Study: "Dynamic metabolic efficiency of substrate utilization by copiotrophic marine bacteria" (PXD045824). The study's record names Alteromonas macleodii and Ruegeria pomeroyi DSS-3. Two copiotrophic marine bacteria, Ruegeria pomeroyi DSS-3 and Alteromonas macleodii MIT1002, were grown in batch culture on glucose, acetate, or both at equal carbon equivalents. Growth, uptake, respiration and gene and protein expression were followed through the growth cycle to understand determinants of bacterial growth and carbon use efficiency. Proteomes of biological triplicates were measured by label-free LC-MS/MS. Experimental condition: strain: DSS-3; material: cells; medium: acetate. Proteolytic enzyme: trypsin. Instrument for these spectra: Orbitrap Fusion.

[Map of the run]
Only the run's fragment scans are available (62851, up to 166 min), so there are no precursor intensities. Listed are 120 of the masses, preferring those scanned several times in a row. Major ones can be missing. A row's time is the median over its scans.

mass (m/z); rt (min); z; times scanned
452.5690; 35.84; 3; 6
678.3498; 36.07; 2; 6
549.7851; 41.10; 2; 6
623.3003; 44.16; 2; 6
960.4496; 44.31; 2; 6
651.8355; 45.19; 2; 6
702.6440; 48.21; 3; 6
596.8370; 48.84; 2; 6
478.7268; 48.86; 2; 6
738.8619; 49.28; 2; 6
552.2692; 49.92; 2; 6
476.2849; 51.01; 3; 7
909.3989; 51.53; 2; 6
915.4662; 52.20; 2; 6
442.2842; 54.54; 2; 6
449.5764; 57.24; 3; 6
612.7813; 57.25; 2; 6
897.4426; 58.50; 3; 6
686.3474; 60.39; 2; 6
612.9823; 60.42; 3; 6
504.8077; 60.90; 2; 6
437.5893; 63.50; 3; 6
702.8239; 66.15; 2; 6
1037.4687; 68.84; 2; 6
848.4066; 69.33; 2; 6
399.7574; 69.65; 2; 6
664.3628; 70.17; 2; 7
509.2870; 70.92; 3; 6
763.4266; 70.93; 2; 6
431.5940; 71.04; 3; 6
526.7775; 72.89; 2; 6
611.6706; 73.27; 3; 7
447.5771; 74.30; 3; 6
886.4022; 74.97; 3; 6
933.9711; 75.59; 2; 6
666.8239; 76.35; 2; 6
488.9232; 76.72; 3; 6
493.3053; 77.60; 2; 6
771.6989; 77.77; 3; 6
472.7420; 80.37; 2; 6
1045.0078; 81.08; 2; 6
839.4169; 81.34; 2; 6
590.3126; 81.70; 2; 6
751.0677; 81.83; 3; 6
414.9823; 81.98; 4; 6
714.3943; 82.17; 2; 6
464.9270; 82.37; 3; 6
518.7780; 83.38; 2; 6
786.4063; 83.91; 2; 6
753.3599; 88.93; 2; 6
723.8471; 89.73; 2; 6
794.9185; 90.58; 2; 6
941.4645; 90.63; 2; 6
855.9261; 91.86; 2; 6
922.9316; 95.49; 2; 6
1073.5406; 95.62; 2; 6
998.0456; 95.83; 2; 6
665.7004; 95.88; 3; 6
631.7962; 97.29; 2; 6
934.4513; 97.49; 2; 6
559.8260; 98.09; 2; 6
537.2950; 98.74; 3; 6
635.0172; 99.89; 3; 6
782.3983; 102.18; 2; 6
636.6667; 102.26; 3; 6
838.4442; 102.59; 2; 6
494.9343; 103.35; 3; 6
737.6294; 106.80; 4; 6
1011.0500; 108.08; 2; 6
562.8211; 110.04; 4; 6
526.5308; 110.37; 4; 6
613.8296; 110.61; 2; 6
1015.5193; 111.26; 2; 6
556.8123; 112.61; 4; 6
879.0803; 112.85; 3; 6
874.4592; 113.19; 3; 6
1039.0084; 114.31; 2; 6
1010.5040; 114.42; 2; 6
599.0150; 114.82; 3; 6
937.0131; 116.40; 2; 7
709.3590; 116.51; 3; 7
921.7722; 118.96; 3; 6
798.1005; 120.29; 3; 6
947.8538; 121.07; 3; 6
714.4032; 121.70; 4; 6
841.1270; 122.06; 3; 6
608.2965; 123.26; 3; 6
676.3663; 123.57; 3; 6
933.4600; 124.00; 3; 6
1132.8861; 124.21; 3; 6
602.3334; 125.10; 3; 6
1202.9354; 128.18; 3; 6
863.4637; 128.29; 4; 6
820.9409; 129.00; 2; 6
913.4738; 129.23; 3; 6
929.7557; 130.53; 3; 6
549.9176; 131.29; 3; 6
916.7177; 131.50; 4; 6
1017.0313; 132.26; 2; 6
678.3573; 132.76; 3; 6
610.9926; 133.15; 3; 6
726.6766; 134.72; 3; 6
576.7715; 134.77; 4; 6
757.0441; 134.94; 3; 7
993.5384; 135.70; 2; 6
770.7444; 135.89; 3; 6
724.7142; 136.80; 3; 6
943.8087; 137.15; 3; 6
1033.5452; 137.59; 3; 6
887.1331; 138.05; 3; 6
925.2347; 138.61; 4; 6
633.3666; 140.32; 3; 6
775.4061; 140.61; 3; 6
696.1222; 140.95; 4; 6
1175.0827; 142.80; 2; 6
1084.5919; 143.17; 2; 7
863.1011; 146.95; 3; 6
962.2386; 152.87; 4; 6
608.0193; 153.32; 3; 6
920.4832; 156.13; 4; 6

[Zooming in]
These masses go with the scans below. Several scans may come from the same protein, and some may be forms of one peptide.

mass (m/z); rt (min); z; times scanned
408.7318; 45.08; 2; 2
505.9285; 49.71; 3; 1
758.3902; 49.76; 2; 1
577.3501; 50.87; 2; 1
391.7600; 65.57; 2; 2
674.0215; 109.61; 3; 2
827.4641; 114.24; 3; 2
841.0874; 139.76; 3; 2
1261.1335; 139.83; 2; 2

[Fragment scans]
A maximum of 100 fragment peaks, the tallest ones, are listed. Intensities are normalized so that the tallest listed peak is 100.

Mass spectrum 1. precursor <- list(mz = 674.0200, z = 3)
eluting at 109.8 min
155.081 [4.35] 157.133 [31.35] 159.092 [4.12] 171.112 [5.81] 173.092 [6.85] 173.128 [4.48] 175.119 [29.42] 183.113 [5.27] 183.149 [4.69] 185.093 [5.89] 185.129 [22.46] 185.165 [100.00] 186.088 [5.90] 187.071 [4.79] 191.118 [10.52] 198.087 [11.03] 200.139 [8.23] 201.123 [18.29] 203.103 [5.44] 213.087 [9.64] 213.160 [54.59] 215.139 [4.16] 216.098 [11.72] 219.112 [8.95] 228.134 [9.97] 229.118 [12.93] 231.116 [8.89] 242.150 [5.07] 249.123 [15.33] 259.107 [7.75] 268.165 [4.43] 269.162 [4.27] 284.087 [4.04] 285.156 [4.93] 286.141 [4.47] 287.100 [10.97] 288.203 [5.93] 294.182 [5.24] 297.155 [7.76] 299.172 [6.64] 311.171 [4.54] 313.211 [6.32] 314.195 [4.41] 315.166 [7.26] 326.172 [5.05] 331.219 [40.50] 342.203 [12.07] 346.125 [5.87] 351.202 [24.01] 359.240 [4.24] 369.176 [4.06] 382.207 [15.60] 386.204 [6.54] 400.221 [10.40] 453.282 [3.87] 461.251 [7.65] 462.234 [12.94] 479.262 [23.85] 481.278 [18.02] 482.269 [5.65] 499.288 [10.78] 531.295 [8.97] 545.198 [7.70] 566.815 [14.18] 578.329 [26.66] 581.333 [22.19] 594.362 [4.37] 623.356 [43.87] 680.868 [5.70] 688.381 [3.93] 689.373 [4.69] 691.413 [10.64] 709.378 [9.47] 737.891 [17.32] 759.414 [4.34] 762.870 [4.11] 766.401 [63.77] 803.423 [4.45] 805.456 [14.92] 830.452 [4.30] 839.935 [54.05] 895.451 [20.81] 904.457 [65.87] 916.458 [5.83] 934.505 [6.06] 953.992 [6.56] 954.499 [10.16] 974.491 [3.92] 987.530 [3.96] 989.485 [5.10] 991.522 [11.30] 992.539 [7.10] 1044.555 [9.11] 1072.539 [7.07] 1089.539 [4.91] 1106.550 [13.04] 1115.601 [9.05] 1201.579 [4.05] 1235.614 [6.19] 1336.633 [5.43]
Explained peaks:
y(1) 175.119
y(2) 331.219
y(9)^2+ 531.295
y(10)^2+ 566.815
y(11)^2+ 623.356
y(12)^2+ 680.868
y(13)^2+ 709.378
y(14)^2+ 737.891
y(15)^2+ 766.401
y(16)^2+ 839.935
y(17)^2+ 904.457
y(18)^2+ 953.992
b(2) 213.160
b(3) 342.203
b(13) 1201.579
y(2)-H2O 313.211
y(2)-NH3 314.195
y(5)-NH3 689.373
y(8)-NH3 987.530
y(9)-NH3 1044.555
y(10)-NH3 1115.601
y(17)-H2O^2+ 895.451
a(2) 185.165
internal IA-CO 157.133
internal IA 185.129
internal GQ 186.088
internal VE-CO 201.123
internal VE 229.118
internal QL 242.150
internal GDI 286.141
internal GGGD 287.100
internal GQL 299.172
y(18)^2+ isotope 954.499
Interpretation: LVEFGGGDIAGGQLLFDRR
Confidence in the match: highly likely
Protein: Glutathione import ATP-binding protein GsiA (SPO2813, Q5LPN5)

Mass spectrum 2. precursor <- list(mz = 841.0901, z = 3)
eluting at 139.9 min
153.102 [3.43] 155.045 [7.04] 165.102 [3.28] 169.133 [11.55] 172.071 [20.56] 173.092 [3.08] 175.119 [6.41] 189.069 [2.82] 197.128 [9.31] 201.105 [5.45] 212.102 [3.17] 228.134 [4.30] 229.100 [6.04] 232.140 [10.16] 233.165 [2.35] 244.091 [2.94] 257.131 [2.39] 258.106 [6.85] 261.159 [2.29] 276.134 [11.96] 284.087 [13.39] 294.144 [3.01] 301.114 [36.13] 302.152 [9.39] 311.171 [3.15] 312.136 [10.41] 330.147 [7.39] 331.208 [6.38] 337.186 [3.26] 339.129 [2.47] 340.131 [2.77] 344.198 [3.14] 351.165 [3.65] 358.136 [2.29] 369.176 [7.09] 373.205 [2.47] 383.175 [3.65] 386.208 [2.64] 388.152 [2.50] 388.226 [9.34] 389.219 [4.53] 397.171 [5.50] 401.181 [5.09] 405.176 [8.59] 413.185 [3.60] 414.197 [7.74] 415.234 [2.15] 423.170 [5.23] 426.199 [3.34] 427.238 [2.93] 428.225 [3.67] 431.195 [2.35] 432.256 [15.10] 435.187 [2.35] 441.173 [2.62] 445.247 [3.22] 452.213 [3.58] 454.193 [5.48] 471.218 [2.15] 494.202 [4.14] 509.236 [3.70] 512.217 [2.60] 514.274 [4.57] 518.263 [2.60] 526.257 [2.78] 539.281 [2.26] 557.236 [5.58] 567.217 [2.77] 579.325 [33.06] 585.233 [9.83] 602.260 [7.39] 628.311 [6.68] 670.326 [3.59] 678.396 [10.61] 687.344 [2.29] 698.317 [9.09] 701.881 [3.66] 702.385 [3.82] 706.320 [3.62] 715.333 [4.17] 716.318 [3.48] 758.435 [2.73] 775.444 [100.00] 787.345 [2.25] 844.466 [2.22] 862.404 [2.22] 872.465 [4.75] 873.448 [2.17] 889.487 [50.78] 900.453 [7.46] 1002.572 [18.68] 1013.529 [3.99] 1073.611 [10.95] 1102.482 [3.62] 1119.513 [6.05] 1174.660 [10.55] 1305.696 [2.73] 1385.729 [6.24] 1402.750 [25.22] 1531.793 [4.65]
Explained peaks:
y(1) 175.119
y(2) 232.140
y(3) 331.208
y(4) 432.256
y(5) 579.325
y(6) 678.396
y(7) 775.444
y(7)^2+ 388.226
y(8) 889.487
y(8)^2+ 445.247
y(9) 1002.572
y(10) 1073.611
y(11) 1174.660
y(12) 1305.696
y(13) 1402.750
y(13)^2+ 701.881
y(14) 1531.793
b(2) 172.071
b(3) 301.114
b(4) 414.197
b(5) 471.218
b(6) 602.260
b(8) 862.404
b(10) 1119.513
y(4)-NH3 415.234
y(8)-NH3 872.465
y(13)-NH3 1385.729
b(2)-NH3 155.045
b(3)-NH3 284.087
b(4)-NH3 397.171
b(5)-NH3 454.193
b(6)-NH3 585.233
b(7)-NH3 698.317
b(10)-NH3 1102.482
internal PV-CO 169.133
internal TA 173.092
internal GM 189.069
internal PV 197.128
internal PM-CO 201.105
internal NP 212.102
internal LN 228.134
internal PM 229.100
internal IF-CO 233.165
internal NE 244.091
internal QE 258.106
internal IF 261.159
internal FQ 276.134
internal IGM 302.152
internal NPV 311.171
internal PMT-H2O 312.136
internal PMT 330.147
internal PVF 344.198
internal IFQ 389.219
internal PMTA 401.181
internal FQE 405.176
internal EIGM 431.195
internal IFQE 518.263
internal PMTALN 628.311
y(13)^2+ isotope 702.385
Interpretation: GNEIGMIFQEPMTALNPVFTVGR
Confidence in the match: almost certain
Protein: Glutathione import ATP-binding protein GsiA (SPO2813, Q5LPN5)

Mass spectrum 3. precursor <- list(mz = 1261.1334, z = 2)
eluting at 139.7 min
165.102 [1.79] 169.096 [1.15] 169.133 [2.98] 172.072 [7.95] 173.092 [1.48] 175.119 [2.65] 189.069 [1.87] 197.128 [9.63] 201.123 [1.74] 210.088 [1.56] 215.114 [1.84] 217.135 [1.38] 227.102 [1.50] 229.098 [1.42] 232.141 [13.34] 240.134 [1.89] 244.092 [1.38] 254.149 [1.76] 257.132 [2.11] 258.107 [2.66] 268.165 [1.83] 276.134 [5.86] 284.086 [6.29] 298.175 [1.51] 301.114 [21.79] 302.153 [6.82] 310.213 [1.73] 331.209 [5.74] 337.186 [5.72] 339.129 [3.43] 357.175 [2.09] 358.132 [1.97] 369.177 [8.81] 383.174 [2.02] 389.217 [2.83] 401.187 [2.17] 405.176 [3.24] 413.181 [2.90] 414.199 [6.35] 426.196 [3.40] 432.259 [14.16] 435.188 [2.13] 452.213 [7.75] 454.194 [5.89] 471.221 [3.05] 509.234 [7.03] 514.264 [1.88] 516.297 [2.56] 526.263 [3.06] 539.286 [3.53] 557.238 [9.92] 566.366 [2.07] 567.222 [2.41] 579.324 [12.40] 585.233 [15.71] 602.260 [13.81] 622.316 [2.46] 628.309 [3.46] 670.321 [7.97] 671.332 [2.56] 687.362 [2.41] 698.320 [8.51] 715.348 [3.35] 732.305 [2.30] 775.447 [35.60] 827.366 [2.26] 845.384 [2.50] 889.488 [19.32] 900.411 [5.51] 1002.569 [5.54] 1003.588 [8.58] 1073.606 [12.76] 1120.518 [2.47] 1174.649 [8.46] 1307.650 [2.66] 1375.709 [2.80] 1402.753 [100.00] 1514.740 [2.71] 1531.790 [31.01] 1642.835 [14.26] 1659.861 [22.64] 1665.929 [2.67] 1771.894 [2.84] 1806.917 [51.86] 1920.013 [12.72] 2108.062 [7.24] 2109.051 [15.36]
Same neutral mass as scan 2, at another charge and at about the same time. Recurring here: that scan's y(5), y(7), y(8), y(9), y(10), y(11), y(13) and y(14).
Explained peaks:
y(1) 175.119
y(2) 232.141
y(3) 331.209
y(4) 432.259
y(5) 579.324
y(7) 775.447
y(8) 889.488
y(9) 1002.569
y(10) 1073.606
y(11) 1174.649
y(13) 1402.753
y(14) 1531.790
y(15) 1659.861
y(16) 1806.917
y(17) 1920.013
y(19) 2108.062
b(2) 172.072
b(3) 301.114
b(4) 414.199
b(5) 471.221
b(6) 602.260
b(7) 715.348
y(2)-NH3 215.114
y(15)-NH3 1642.835
b(3)-NH3 284.086
b(5)-NH3 454.194
b(6)-NH3 585.233
b(7)-NH3 698.320
b(8)-NH3 845.384
internal PV-CO 169.133
internal TA 173.092
internal GM 189.069
internal PV 197.128
internal TV 201.123
internal EP 227.102
internal NE 244.092
internal QE 258.107
internal FQ 276.134
internal IGM 302.153
internal NEI 357.175
internal IFQ 389.217
internal PMTA 401.187
internal FQE 405.176
internal PMTALN 628.309
y(19) isotope 2109.051
Interpretation: GNEIGMIFQEPMTALNPVFTVGR
Confidence in the match: almost certain
Protein: Glutathione import ATP-binding protein GsiA (SPO2813, Q5LPN5)

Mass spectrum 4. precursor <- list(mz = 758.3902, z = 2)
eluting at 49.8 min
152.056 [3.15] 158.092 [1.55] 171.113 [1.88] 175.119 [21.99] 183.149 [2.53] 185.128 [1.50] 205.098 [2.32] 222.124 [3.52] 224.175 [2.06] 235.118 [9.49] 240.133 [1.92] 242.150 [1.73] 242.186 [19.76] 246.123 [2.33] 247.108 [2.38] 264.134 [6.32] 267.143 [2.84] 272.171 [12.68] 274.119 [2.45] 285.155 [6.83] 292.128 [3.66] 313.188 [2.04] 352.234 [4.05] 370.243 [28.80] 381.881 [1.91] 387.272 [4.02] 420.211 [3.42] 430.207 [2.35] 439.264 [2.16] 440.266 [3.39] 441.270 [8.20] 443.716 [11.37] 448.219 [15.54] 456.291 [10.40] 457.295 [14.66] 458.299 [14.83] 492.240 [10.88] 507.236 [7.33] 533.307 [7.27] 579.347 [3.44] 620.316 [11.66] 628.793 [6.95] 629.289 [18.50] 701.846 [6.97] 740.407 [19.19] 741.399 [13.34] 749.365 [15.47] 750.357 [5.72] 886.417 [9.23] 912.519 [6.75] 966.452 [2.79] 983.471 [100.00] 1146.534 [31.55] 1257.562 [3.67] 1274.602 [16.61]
Explained peaks:
y(1) 175.119
y(5) 507.236
y(6) 620.316
y(7) 749.365
y(8) 886.417
y(8)^2+ 443.716
y(9) 983.471
y(9)^2+ 492.240
y(10) 1146.534
y(11) 1274.602
y(12)^2+ 701.846
b(2) 242.186
b(3) 370.243
b(4) 533.307
y(1)-NH3 158.092
y(9)-NH3 966.452
y(11)-NH3 1257.562
y(11)-H2O^2+ 628.793
y(11)-NH3^2+ 629.289
b(2)-H2O 224.175
b(3)-H2O 352.234
internal PH 235.118
internal QY-CO 264.134
internal QY 292.128
Interpretation: LKQYPHELSGGMR
Confidence in the match: almost certain
Protein: Glutathione import ATP-binding protein GsiA (SPO2813, Q5LPN5)

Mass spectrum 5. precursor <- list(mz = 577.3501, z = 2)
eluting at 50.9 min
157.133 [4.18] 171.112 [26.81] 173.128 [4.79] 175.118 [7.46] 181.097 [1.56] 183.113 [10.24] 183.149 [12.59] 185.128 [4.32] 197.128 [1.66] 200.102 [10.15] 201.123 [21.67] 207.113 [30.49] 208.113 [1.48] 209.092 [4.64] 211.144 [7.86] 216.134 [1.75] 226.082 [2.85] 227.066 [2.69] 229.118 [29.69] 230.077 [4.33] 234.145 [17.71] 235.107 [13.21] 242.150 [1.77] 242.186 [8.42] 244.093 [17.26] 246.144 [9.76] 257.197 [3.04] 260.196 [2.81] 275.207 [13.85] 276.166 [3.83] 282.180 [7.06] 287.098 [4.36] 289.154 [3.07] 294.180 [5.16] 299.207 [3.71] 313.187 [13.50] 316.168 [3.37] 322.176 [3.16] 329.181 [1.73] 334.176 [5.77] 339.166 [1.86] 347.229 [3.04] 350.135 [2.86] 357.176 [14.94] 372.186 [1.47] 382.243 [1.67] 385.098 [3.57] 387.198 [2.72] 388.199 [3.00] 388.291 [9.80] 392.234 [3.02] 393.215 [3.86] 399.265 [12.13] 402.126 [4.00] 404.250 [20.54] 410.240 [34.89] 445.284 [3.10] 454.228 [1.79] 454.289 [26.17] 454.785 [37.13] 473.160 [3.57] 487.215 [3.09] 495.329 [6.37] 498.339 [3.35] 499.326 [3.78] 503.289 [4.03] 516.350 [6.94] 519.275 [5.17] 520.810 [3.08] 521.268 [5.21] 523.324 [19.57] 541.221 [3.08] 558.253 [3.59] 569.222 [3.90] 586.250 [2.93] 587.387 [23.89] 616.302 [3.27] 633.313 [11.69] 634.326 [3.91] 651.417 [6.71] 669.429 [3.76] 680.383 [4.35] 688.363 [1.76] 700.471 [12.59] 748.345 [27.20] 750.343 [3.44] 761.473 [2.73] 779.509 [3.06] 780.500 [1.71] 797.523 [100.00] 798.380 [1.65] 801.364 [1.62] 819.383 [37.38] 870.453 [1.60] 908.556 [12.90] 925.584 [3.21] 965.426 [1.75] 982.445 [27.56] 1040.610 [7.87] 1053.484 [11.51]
Explained peaks:
y(2) 275.207
y(3) 388.291
y(4) 516.350
y(5) 587.387
y(6) 700.471
y(7) 797.523
y(7)^2+ 399.265
y(8) 925.584
y(9) 1040.610
y(9)^2+ 520.810
b(2) 229.118
b(3) 357.176
b(4) 454.228
y(2)-H2O 257.197
y(4)-H2O 498.339
y(4)-NH3 499.326
y(7)-NH3 780.500
y(8)-NH3 908.556
y(8)-NH3^2+ 454.785
b(3)-H2O 339.166
a(2) 201.123
a(3) 329.181
internal PIA 282.180
internal IAQ 313.187
internal QPIA 410.240
internal PIAQI 523.324
internal PIAQIK 651.417
Interpretation: LDQPIAQIKK
Confidence in the match: almost certain
Protein: Glutathione import ATP-binding protein GsiA (SPO2813, Q5LPN5)
Another precursor seems to contribute: VAYADNDGISK (2+), giving b(2) 171.112, y(2) 234.145, b(3) 334.176, y(3) 347.229, y(4) 404.250, y(5) 519.275, y(7) 748.345, y(8) 819.383, y(9) 982.445, y(10) 1053.484

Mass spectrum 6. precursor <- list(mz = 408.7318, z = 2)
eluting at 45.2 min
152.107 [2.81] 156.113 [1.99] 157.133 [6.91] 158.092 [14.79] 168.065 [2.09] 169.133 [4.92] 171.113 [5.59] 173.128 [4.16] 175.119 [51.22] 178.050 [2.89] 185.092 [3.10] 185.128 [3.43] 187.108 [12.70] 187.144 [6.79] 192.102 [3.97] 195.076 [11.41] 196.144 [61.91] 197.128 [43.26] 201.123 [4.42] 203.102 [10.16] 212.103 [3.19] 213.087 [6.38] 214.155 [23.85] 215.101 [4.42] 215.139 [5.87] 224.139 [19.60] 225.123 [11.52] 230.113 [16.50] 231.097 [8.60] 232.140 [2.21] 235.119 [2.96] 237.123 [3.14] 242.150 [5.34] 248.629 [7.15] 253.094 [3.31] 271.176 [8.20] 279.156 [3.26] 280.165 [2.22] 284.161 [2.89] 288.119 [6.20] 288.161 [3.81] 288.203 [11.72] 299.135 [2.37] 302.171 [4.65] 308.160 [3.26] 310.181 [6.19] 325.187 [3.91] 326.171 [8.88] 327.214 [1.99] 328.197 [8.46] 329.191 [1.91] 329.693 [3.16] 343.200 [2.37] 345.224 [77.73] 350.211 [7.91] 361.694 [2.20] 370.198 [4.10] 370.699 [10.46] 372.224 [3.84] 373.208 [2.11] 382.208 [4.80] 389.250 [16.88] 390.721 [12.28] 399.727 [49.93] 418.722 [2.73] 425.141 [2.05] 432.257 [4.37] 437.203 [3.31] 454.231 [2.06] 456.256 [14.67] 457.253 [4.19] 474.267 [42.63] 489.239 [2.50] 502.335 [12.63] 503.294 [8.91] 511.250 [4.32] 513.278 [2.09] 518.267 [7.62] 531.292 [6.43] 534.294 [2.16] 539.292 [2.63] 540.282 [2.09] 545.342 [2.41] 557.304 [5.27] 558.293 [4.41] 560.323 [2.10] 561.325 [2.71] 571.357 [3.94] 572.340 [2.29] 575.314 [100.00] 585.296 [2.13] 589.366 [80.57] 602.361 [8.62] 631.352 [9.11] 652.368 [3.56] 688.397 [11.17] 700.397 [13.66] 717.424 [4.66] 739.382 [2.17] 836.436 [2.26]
Explained peaks:
y(1) 175.119
y(2) 288.203
y(3) 345.224
y(4) 474.267
y(5) 575.314
y(5)^2+ 288.161
y(6) 688.397
b(2) 242.150
b(3) 343.200
y(1)-NH3 158.092
y(2)-NH3 271.176
y(3)-H2O 327.214
y(3)-NH3 328.197
y(4)-H2O 456.256
y(5)-H2O 557.304
y(5)-NH3 558.293
y(5)-H2O^2+ 279.156
b(2)-H2O 224.139
b(2)-NH3 225.123
b(3)-H2O 325.187
b(3)-NH3 326.171
b(4)-H2O 454.231
b(5)-H2O 511.250
a(2) 214.155
precursor-H2O^2+ 399.727
internal GL 171.113
internal LT-CO 187.144
internal LT-H2O 197.128
internal TE-CO 203.102
internal TE-H2O 213.087
internal LT 215.139
internal TE 231.097
internal TEG 288.119
Interpretation: QLTEGLR
Confidence in the match: almost certain
Protein: Glutathione import ATP-binding protein GsiA (SPO2813, Q5LPN5)

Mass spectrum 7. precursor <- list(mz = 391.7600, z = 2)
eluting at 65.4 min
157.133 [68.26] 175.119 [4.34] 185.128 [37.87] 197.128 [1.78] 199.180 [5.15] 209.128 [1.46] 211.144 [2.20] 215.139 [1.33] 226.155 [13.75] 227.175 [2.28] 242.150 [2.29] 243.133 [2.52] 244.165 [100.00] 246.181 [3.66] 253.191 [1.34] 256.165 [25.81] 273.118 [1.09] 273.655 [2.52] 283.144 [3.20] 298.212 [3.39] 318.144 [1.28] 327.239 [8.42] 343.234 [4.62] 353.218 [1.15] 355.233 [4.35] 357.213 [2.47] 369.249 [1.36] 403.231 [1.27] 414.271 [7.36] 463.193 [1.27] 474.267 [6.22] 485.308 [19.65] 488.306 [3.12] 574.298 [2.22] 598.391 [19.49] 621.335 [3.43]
Explained peaks:
y(2) 244.165
y(3) 343.234
y(4) 414.271
y(5) 485.308
y(6) 598.391
b(2) 185.128
b(3) 298.212
b(4) 369.249
y(2)-H2O 226.155
a(2) 157.133
internal VP 197.128
internal LL-CO 199.180
internal LL 227.175
internal AAV 242.150
internal LAA 256.165
internal LAAV 355.233
Interpretation: ALLAAVPK
Confidence in the match: almost certain
Protein: Glutathione import ATP-binding protein GsiA (SPO2813, Q5LPN5)

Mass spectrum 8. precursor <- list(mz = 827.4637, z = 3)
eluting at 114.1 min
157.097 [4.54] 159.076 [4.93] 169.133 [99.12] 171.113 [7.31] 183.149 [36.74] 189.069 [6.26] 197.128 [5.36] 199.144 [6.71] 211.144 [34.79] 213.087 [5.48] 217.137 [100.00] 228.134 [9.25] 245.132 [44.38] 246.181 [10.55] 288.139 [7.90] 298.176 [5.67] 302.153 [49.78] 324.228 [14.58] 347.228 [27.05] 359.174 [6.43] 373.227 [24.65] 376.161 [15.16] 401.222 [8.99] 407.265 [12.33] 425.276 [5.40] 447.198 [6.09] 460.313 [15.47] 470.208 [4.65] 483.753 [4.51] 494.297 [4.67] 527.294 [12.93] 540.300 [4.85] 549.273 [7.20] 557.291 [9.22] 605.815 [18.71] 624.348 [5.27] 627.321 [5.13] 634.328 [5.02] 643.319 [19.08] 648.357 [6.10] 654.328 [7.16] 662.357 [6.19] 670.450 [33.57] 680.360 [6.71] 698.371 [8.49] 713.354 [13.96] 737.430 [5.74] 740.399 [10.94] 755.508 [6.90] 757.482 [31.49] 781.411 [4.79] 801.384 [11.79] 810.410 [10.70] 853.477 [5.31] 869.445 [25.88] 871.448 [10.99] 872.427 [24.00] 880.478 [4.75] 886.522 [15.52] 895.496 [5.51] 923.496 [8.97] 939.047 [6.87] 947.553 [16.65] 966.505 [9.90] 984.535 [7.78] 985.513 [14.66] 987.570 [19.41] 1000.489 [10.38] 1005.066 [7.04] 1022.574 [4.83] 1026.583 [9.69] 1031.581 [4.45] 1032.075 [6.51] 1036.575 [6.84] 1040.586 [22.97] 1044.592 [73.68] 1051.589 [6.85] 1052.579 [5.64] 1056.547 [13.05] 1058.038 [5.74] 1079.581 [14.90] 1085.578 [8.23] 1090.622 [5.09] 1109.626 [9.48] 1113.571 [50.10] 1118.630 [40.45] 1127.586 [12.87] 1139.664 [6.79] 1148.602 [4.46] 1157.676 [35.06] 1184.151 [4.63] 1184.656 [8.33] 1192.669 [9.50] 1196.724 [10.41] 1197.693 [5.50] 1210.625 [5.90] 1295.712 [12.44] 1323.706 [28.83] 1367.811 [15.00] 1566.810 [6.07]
Explained peaks:
y(2) 246.181
y(3) 347.228
y(4) 460.313
y(6) 670.450
y(7) 757.482
y(8) 886.522
y(9) 987.570
y(10) 1044.592
y(11) 1157.676
y(13) 1367.811
y(17)^2+ 947.553
y(18)^2+ 1005.066
y(19)^2+ 1040.586
y(21)^2+ 1118.630
y(22)^2+ 1184.151
b(2) 245.132
b(3) 302.153
b(4) 401.222
b(8) 871.448
b(9) 984.535
b(10) 1113.571
b(10)^2+ 557.291
b(11) 1210.625
b(11)^2+ 605.815
b(12) 1323.706
b(12)^2+ 662.357
y(10)-H2O 1026.583
y(11)-H2O 1139.664
y(17)-NH3^2+ 939.047
y(19)-H2O^2+ 1031.581
y(19)-NH3^2+ 1032.075
y(21)-H2O^2+ 1109.626
a(2) 217.137
a(4) 373.227
a(10) 1085.578
a(12) 1295.712
internal GV 157.097
internal GT 159.076
internal VA 171.113
internal PI-CO 183.149
internal MG 189.069
internal PI 211.144
internal GVA 228.134
internal MGV 288.139
internal SPL 298.176
internal PII 324.228
internal MGVA 359.174
internal PLLT 425.276
internal QRIE 527.294
y(22)^2+ isotope 1184.656
Interpretation: LMGVADQRIEPIIGTESPLLTVK
Confidence in the match: almost certain
Protein: Glutathione import ATP-binding protein GsiA (SPO2813, Q5LPN5)

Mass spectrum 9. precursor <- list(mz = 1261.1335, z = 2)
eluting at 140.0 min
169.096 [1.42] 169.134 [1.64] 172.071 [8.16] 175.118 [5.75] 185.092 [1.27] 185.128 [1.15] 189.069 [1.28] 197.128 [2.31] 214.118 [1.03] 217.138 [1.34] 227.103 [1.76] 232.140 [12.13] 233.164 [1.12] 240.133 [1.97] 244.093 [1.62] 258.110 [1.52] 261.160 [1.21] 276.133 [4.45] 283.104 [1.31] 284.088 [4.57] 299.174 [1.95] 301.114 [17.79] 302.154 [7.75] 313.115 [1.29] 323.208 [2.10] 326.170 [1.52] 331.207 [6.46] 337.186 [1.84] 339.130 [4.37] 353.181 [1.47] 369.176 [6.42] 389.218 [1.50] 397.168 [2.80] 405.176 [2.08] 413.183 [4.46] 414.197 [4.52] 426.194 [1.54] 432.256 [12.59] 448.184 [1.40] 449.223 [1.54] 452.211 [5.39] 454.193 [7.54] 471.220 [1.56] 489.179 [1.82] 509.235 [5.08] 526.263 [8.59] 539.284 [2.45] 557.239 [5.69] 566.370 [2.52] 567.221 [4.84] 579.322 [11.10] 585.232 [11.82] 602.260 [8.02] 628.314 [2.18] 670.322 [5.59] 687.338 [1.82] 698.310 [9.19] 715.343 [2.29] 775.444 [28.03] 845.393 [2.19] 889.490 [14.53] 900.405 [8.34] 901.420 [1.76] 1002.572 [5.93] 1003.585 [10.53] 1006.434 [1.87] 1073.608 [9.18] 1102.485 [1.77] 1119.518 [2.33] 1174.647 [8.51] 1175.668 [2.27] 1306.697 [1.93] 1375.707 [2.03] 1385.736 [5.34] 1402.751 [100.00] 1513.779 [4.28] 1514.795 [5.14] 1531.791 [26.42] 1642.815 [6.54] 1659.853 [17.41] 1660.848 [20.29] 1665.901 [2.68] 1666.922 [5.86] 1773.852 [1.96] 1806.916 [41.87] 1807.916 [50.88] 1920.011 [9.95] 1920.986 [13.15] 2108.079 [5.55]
Same precursor as scan 3 and at about the same time. The peaks in common include that scan's y(10), y(11), y(13), y(14), y(15), y(16), y(17) and y(19).
Explained peaks:
y(1) 175.118
y(2) 232.140
y(3) 331.207
y(4) 432.256
y(5) 579.322
y(7) 775.444
y(8) 889.490
y(9) 1002.572
y(10) 1073.608
y(11) 1174.647
y(13) 1402.751
y(14) 1531.791
y(15) 1659.853
y(16) 1806.916
y(17) 1920.011
y(19) 2108.079
b(2) 172.071
b(3) 301.114
b(4) 414.197
b(5) 471.220
b(6) 602.260
b(7) 715.343
b(10) 1119.518
y(13)-NH3 1385.736
y(14)-H2O 1513.779
y(15)-NH3 1642.815
b(3)-H2O 283.104
b(3)-NH3 284.088
b(4)-NH3 397.168
b(5)-NH3 454.193
b(6)-NH3 585.232
b(7)-NH3 698.310
b(8)-NH3 845.393
b(10)-NH3 1102.485
internal PV-CO 169.134
internal AL 185.128
internal GM 189.069
internal PV 197.128
internal EP 227.103
internal IF-CO 233.164
internal NE 244.093
internal QE 258.110
internal IF 261.160
internal FQ 276.133
internal ALN 299.174
internal IGM 302.154
internal IFQ 389.218
internal FQE 405.176
internal GMIF 449.223
internal PMTALN 628.314
y(14)-H2O isotope 1514.795
y(15) isotope 1660.848
y(16) isotope 1807.916
Interpretation: GNEIGMIFQEPMTALNPVFTVGR
Confidence in the match: almost certain
Protein: Glutathione import ATP-binding protein GsiA (SPO2813, Q5LPN5)

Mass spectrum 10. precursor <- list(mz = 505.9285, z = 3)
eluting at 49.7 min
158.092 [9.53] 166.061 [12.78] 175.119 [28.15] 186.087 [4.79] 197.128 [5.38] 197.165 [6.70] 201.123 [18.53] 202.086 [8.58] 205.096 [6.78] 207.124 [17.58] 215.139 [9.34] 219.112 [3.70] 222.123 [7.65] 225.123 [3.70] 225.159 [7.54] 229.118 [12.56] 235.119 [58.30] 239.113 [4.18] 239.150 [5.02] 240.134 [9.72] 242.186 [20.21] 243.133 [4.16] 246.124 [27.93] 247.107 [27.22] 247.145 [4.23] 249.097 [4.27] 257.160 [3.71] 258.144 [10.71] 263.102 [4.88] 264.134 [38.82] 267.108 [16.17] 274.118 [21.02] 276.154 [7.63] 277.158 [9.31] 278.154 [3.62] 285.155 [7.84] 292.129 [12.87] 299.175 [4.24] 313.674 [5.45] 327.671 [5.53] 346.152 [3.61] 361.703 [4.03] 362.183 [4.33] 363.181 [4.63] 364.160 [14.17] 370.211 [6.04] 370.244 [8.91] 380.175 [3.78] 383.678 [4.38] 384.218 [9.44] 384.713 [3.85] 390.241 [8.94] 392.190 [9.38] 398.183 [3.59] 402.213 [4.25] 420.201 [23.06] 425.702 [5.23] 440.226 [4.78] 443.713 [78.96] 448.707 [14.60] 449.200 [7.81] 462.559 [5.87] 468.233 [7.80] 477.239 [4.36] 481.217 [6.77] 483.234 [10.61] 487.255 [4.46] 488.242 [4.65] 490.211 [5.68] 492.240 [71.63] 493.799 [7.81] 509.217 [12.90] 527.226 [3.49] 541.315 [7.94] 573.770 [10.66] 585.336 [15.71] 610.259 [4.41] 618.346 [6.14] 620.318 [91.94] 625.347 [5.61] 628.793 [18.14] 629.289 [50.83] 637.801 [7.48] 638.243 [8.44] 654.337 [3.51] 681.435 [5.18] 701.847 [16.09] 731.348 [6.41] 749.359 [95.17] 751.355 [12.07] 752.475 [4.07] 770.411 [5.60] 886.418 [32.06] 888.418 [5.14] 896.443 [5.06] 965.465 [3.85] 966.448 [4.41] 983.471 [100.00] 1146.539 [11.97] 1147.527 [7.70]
Same neutral mass as scan 4, in a different charge state and at about the same time. The peaks in common include scan 4's y(6), y(7), y(8), y(8)^2+, y(9), y(9)^2+, y(10) and y(12)^2+.
Explained peaks:
y(1) 175.119
y(3) 363.181
y(4) 420.201
y(6) 620.318
y(7) 749.359
y(8) 886.418
y(8)^2+ 443.713
y(9) 983.471
y(9)^2+ 492.240
y(10) 1146.539
y(10)^2+ 573.770
y(11)^2+ 637.801
y(12)^2+ 701.847
y(12)^3+ 468.233
b(2) 242.186
b(3) 370.244
y(1)-NH3 158.092
y(3)-NH3 346.152
y(5)-NH3 490.211
y(7)-H2O 731.348
y(9)-H2O 965.465
y(9)-NH3 966.448
y(9)-H2O^2+ 483.234
y(11)-H2O^2+ 628.793
y(11)-NH3^2+ 629.289
b(2)-NH3 225.159
b(7)-NH3^2+ 440.226
internal LS 201.123
internal PH-CO 207.124
internal EL-CO 215.139
internal EL-H2O 225.123
internal PH 235.119
internal HE-CO 239.113
internal LSG-H2O 240.134
internal EL 243.133
internal HE-H2O 249.097
internal KQ 257.160
internal LSG 258.144
internal QY-CO 264.134
internal HE 267.108
internal QY 292.129
internal PHE 364.160
internal YPH 398.183
internal YPHE 527.226
Interpretation: LKQYPHELSGGMR
Confidence in the match: almost certain
Protein: Glutathione import ATP-binding protein GsiA (SPO2813, Q5LPN5)

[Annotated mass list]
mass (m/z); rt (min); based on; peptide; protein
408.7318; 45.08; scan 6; QLTEGLR; Glutathione import ATP-binding protein GsiA (Q5LPN5)
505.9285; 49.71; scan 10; LKQYPHELSGGMR; Glutathione import ATP-binding protein GsiA (Q5LPN5)
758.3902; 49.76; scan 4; LKQYPHELSGGMR; Glutathione import ATP-binding protein GsiA (Q5LPN5)
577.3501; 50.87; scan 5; LDQPIAQIKK; Glutathione import ATP-binding protein GsiA (Q5LPN5)
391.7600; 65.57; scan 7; ALLAAVPK; Glutathione import ATP-binding protein GsiA (Q5LPN5)
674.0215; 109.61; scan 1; LVEFGGGDIAGGQLLFDRR; Glutathione import ATP-binding protein GsiA (Q5LPN5)
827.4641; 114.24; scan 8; LMGVADQRIEPIIGTESPLLTVK; Glutathione import ATP-binding protein GsiA (Q5LPN5)
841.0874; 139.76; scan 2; GNEIGMIFQEPMTALNPVFTVGR; Glutathione import ATP-binding protein GsiA (Q5LPN5)
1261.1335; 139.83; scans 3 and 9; GNEIGMIFQEPMTALNPVFTVGR; Glutathione import ATP-binding protein GsiA (Q5LPN5)

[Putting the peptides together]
- Scans 1, 2, 3, 4, 5, 6, 7, 8, 9 and 10: 7 peptides of Glutathione import ATP-binding protein GsiA (SPO2813, Q5LPN5). These scans cover residues 2-11, 59-77, 97-126, 156-168, 261-268 and 283-305 of its 621 residues.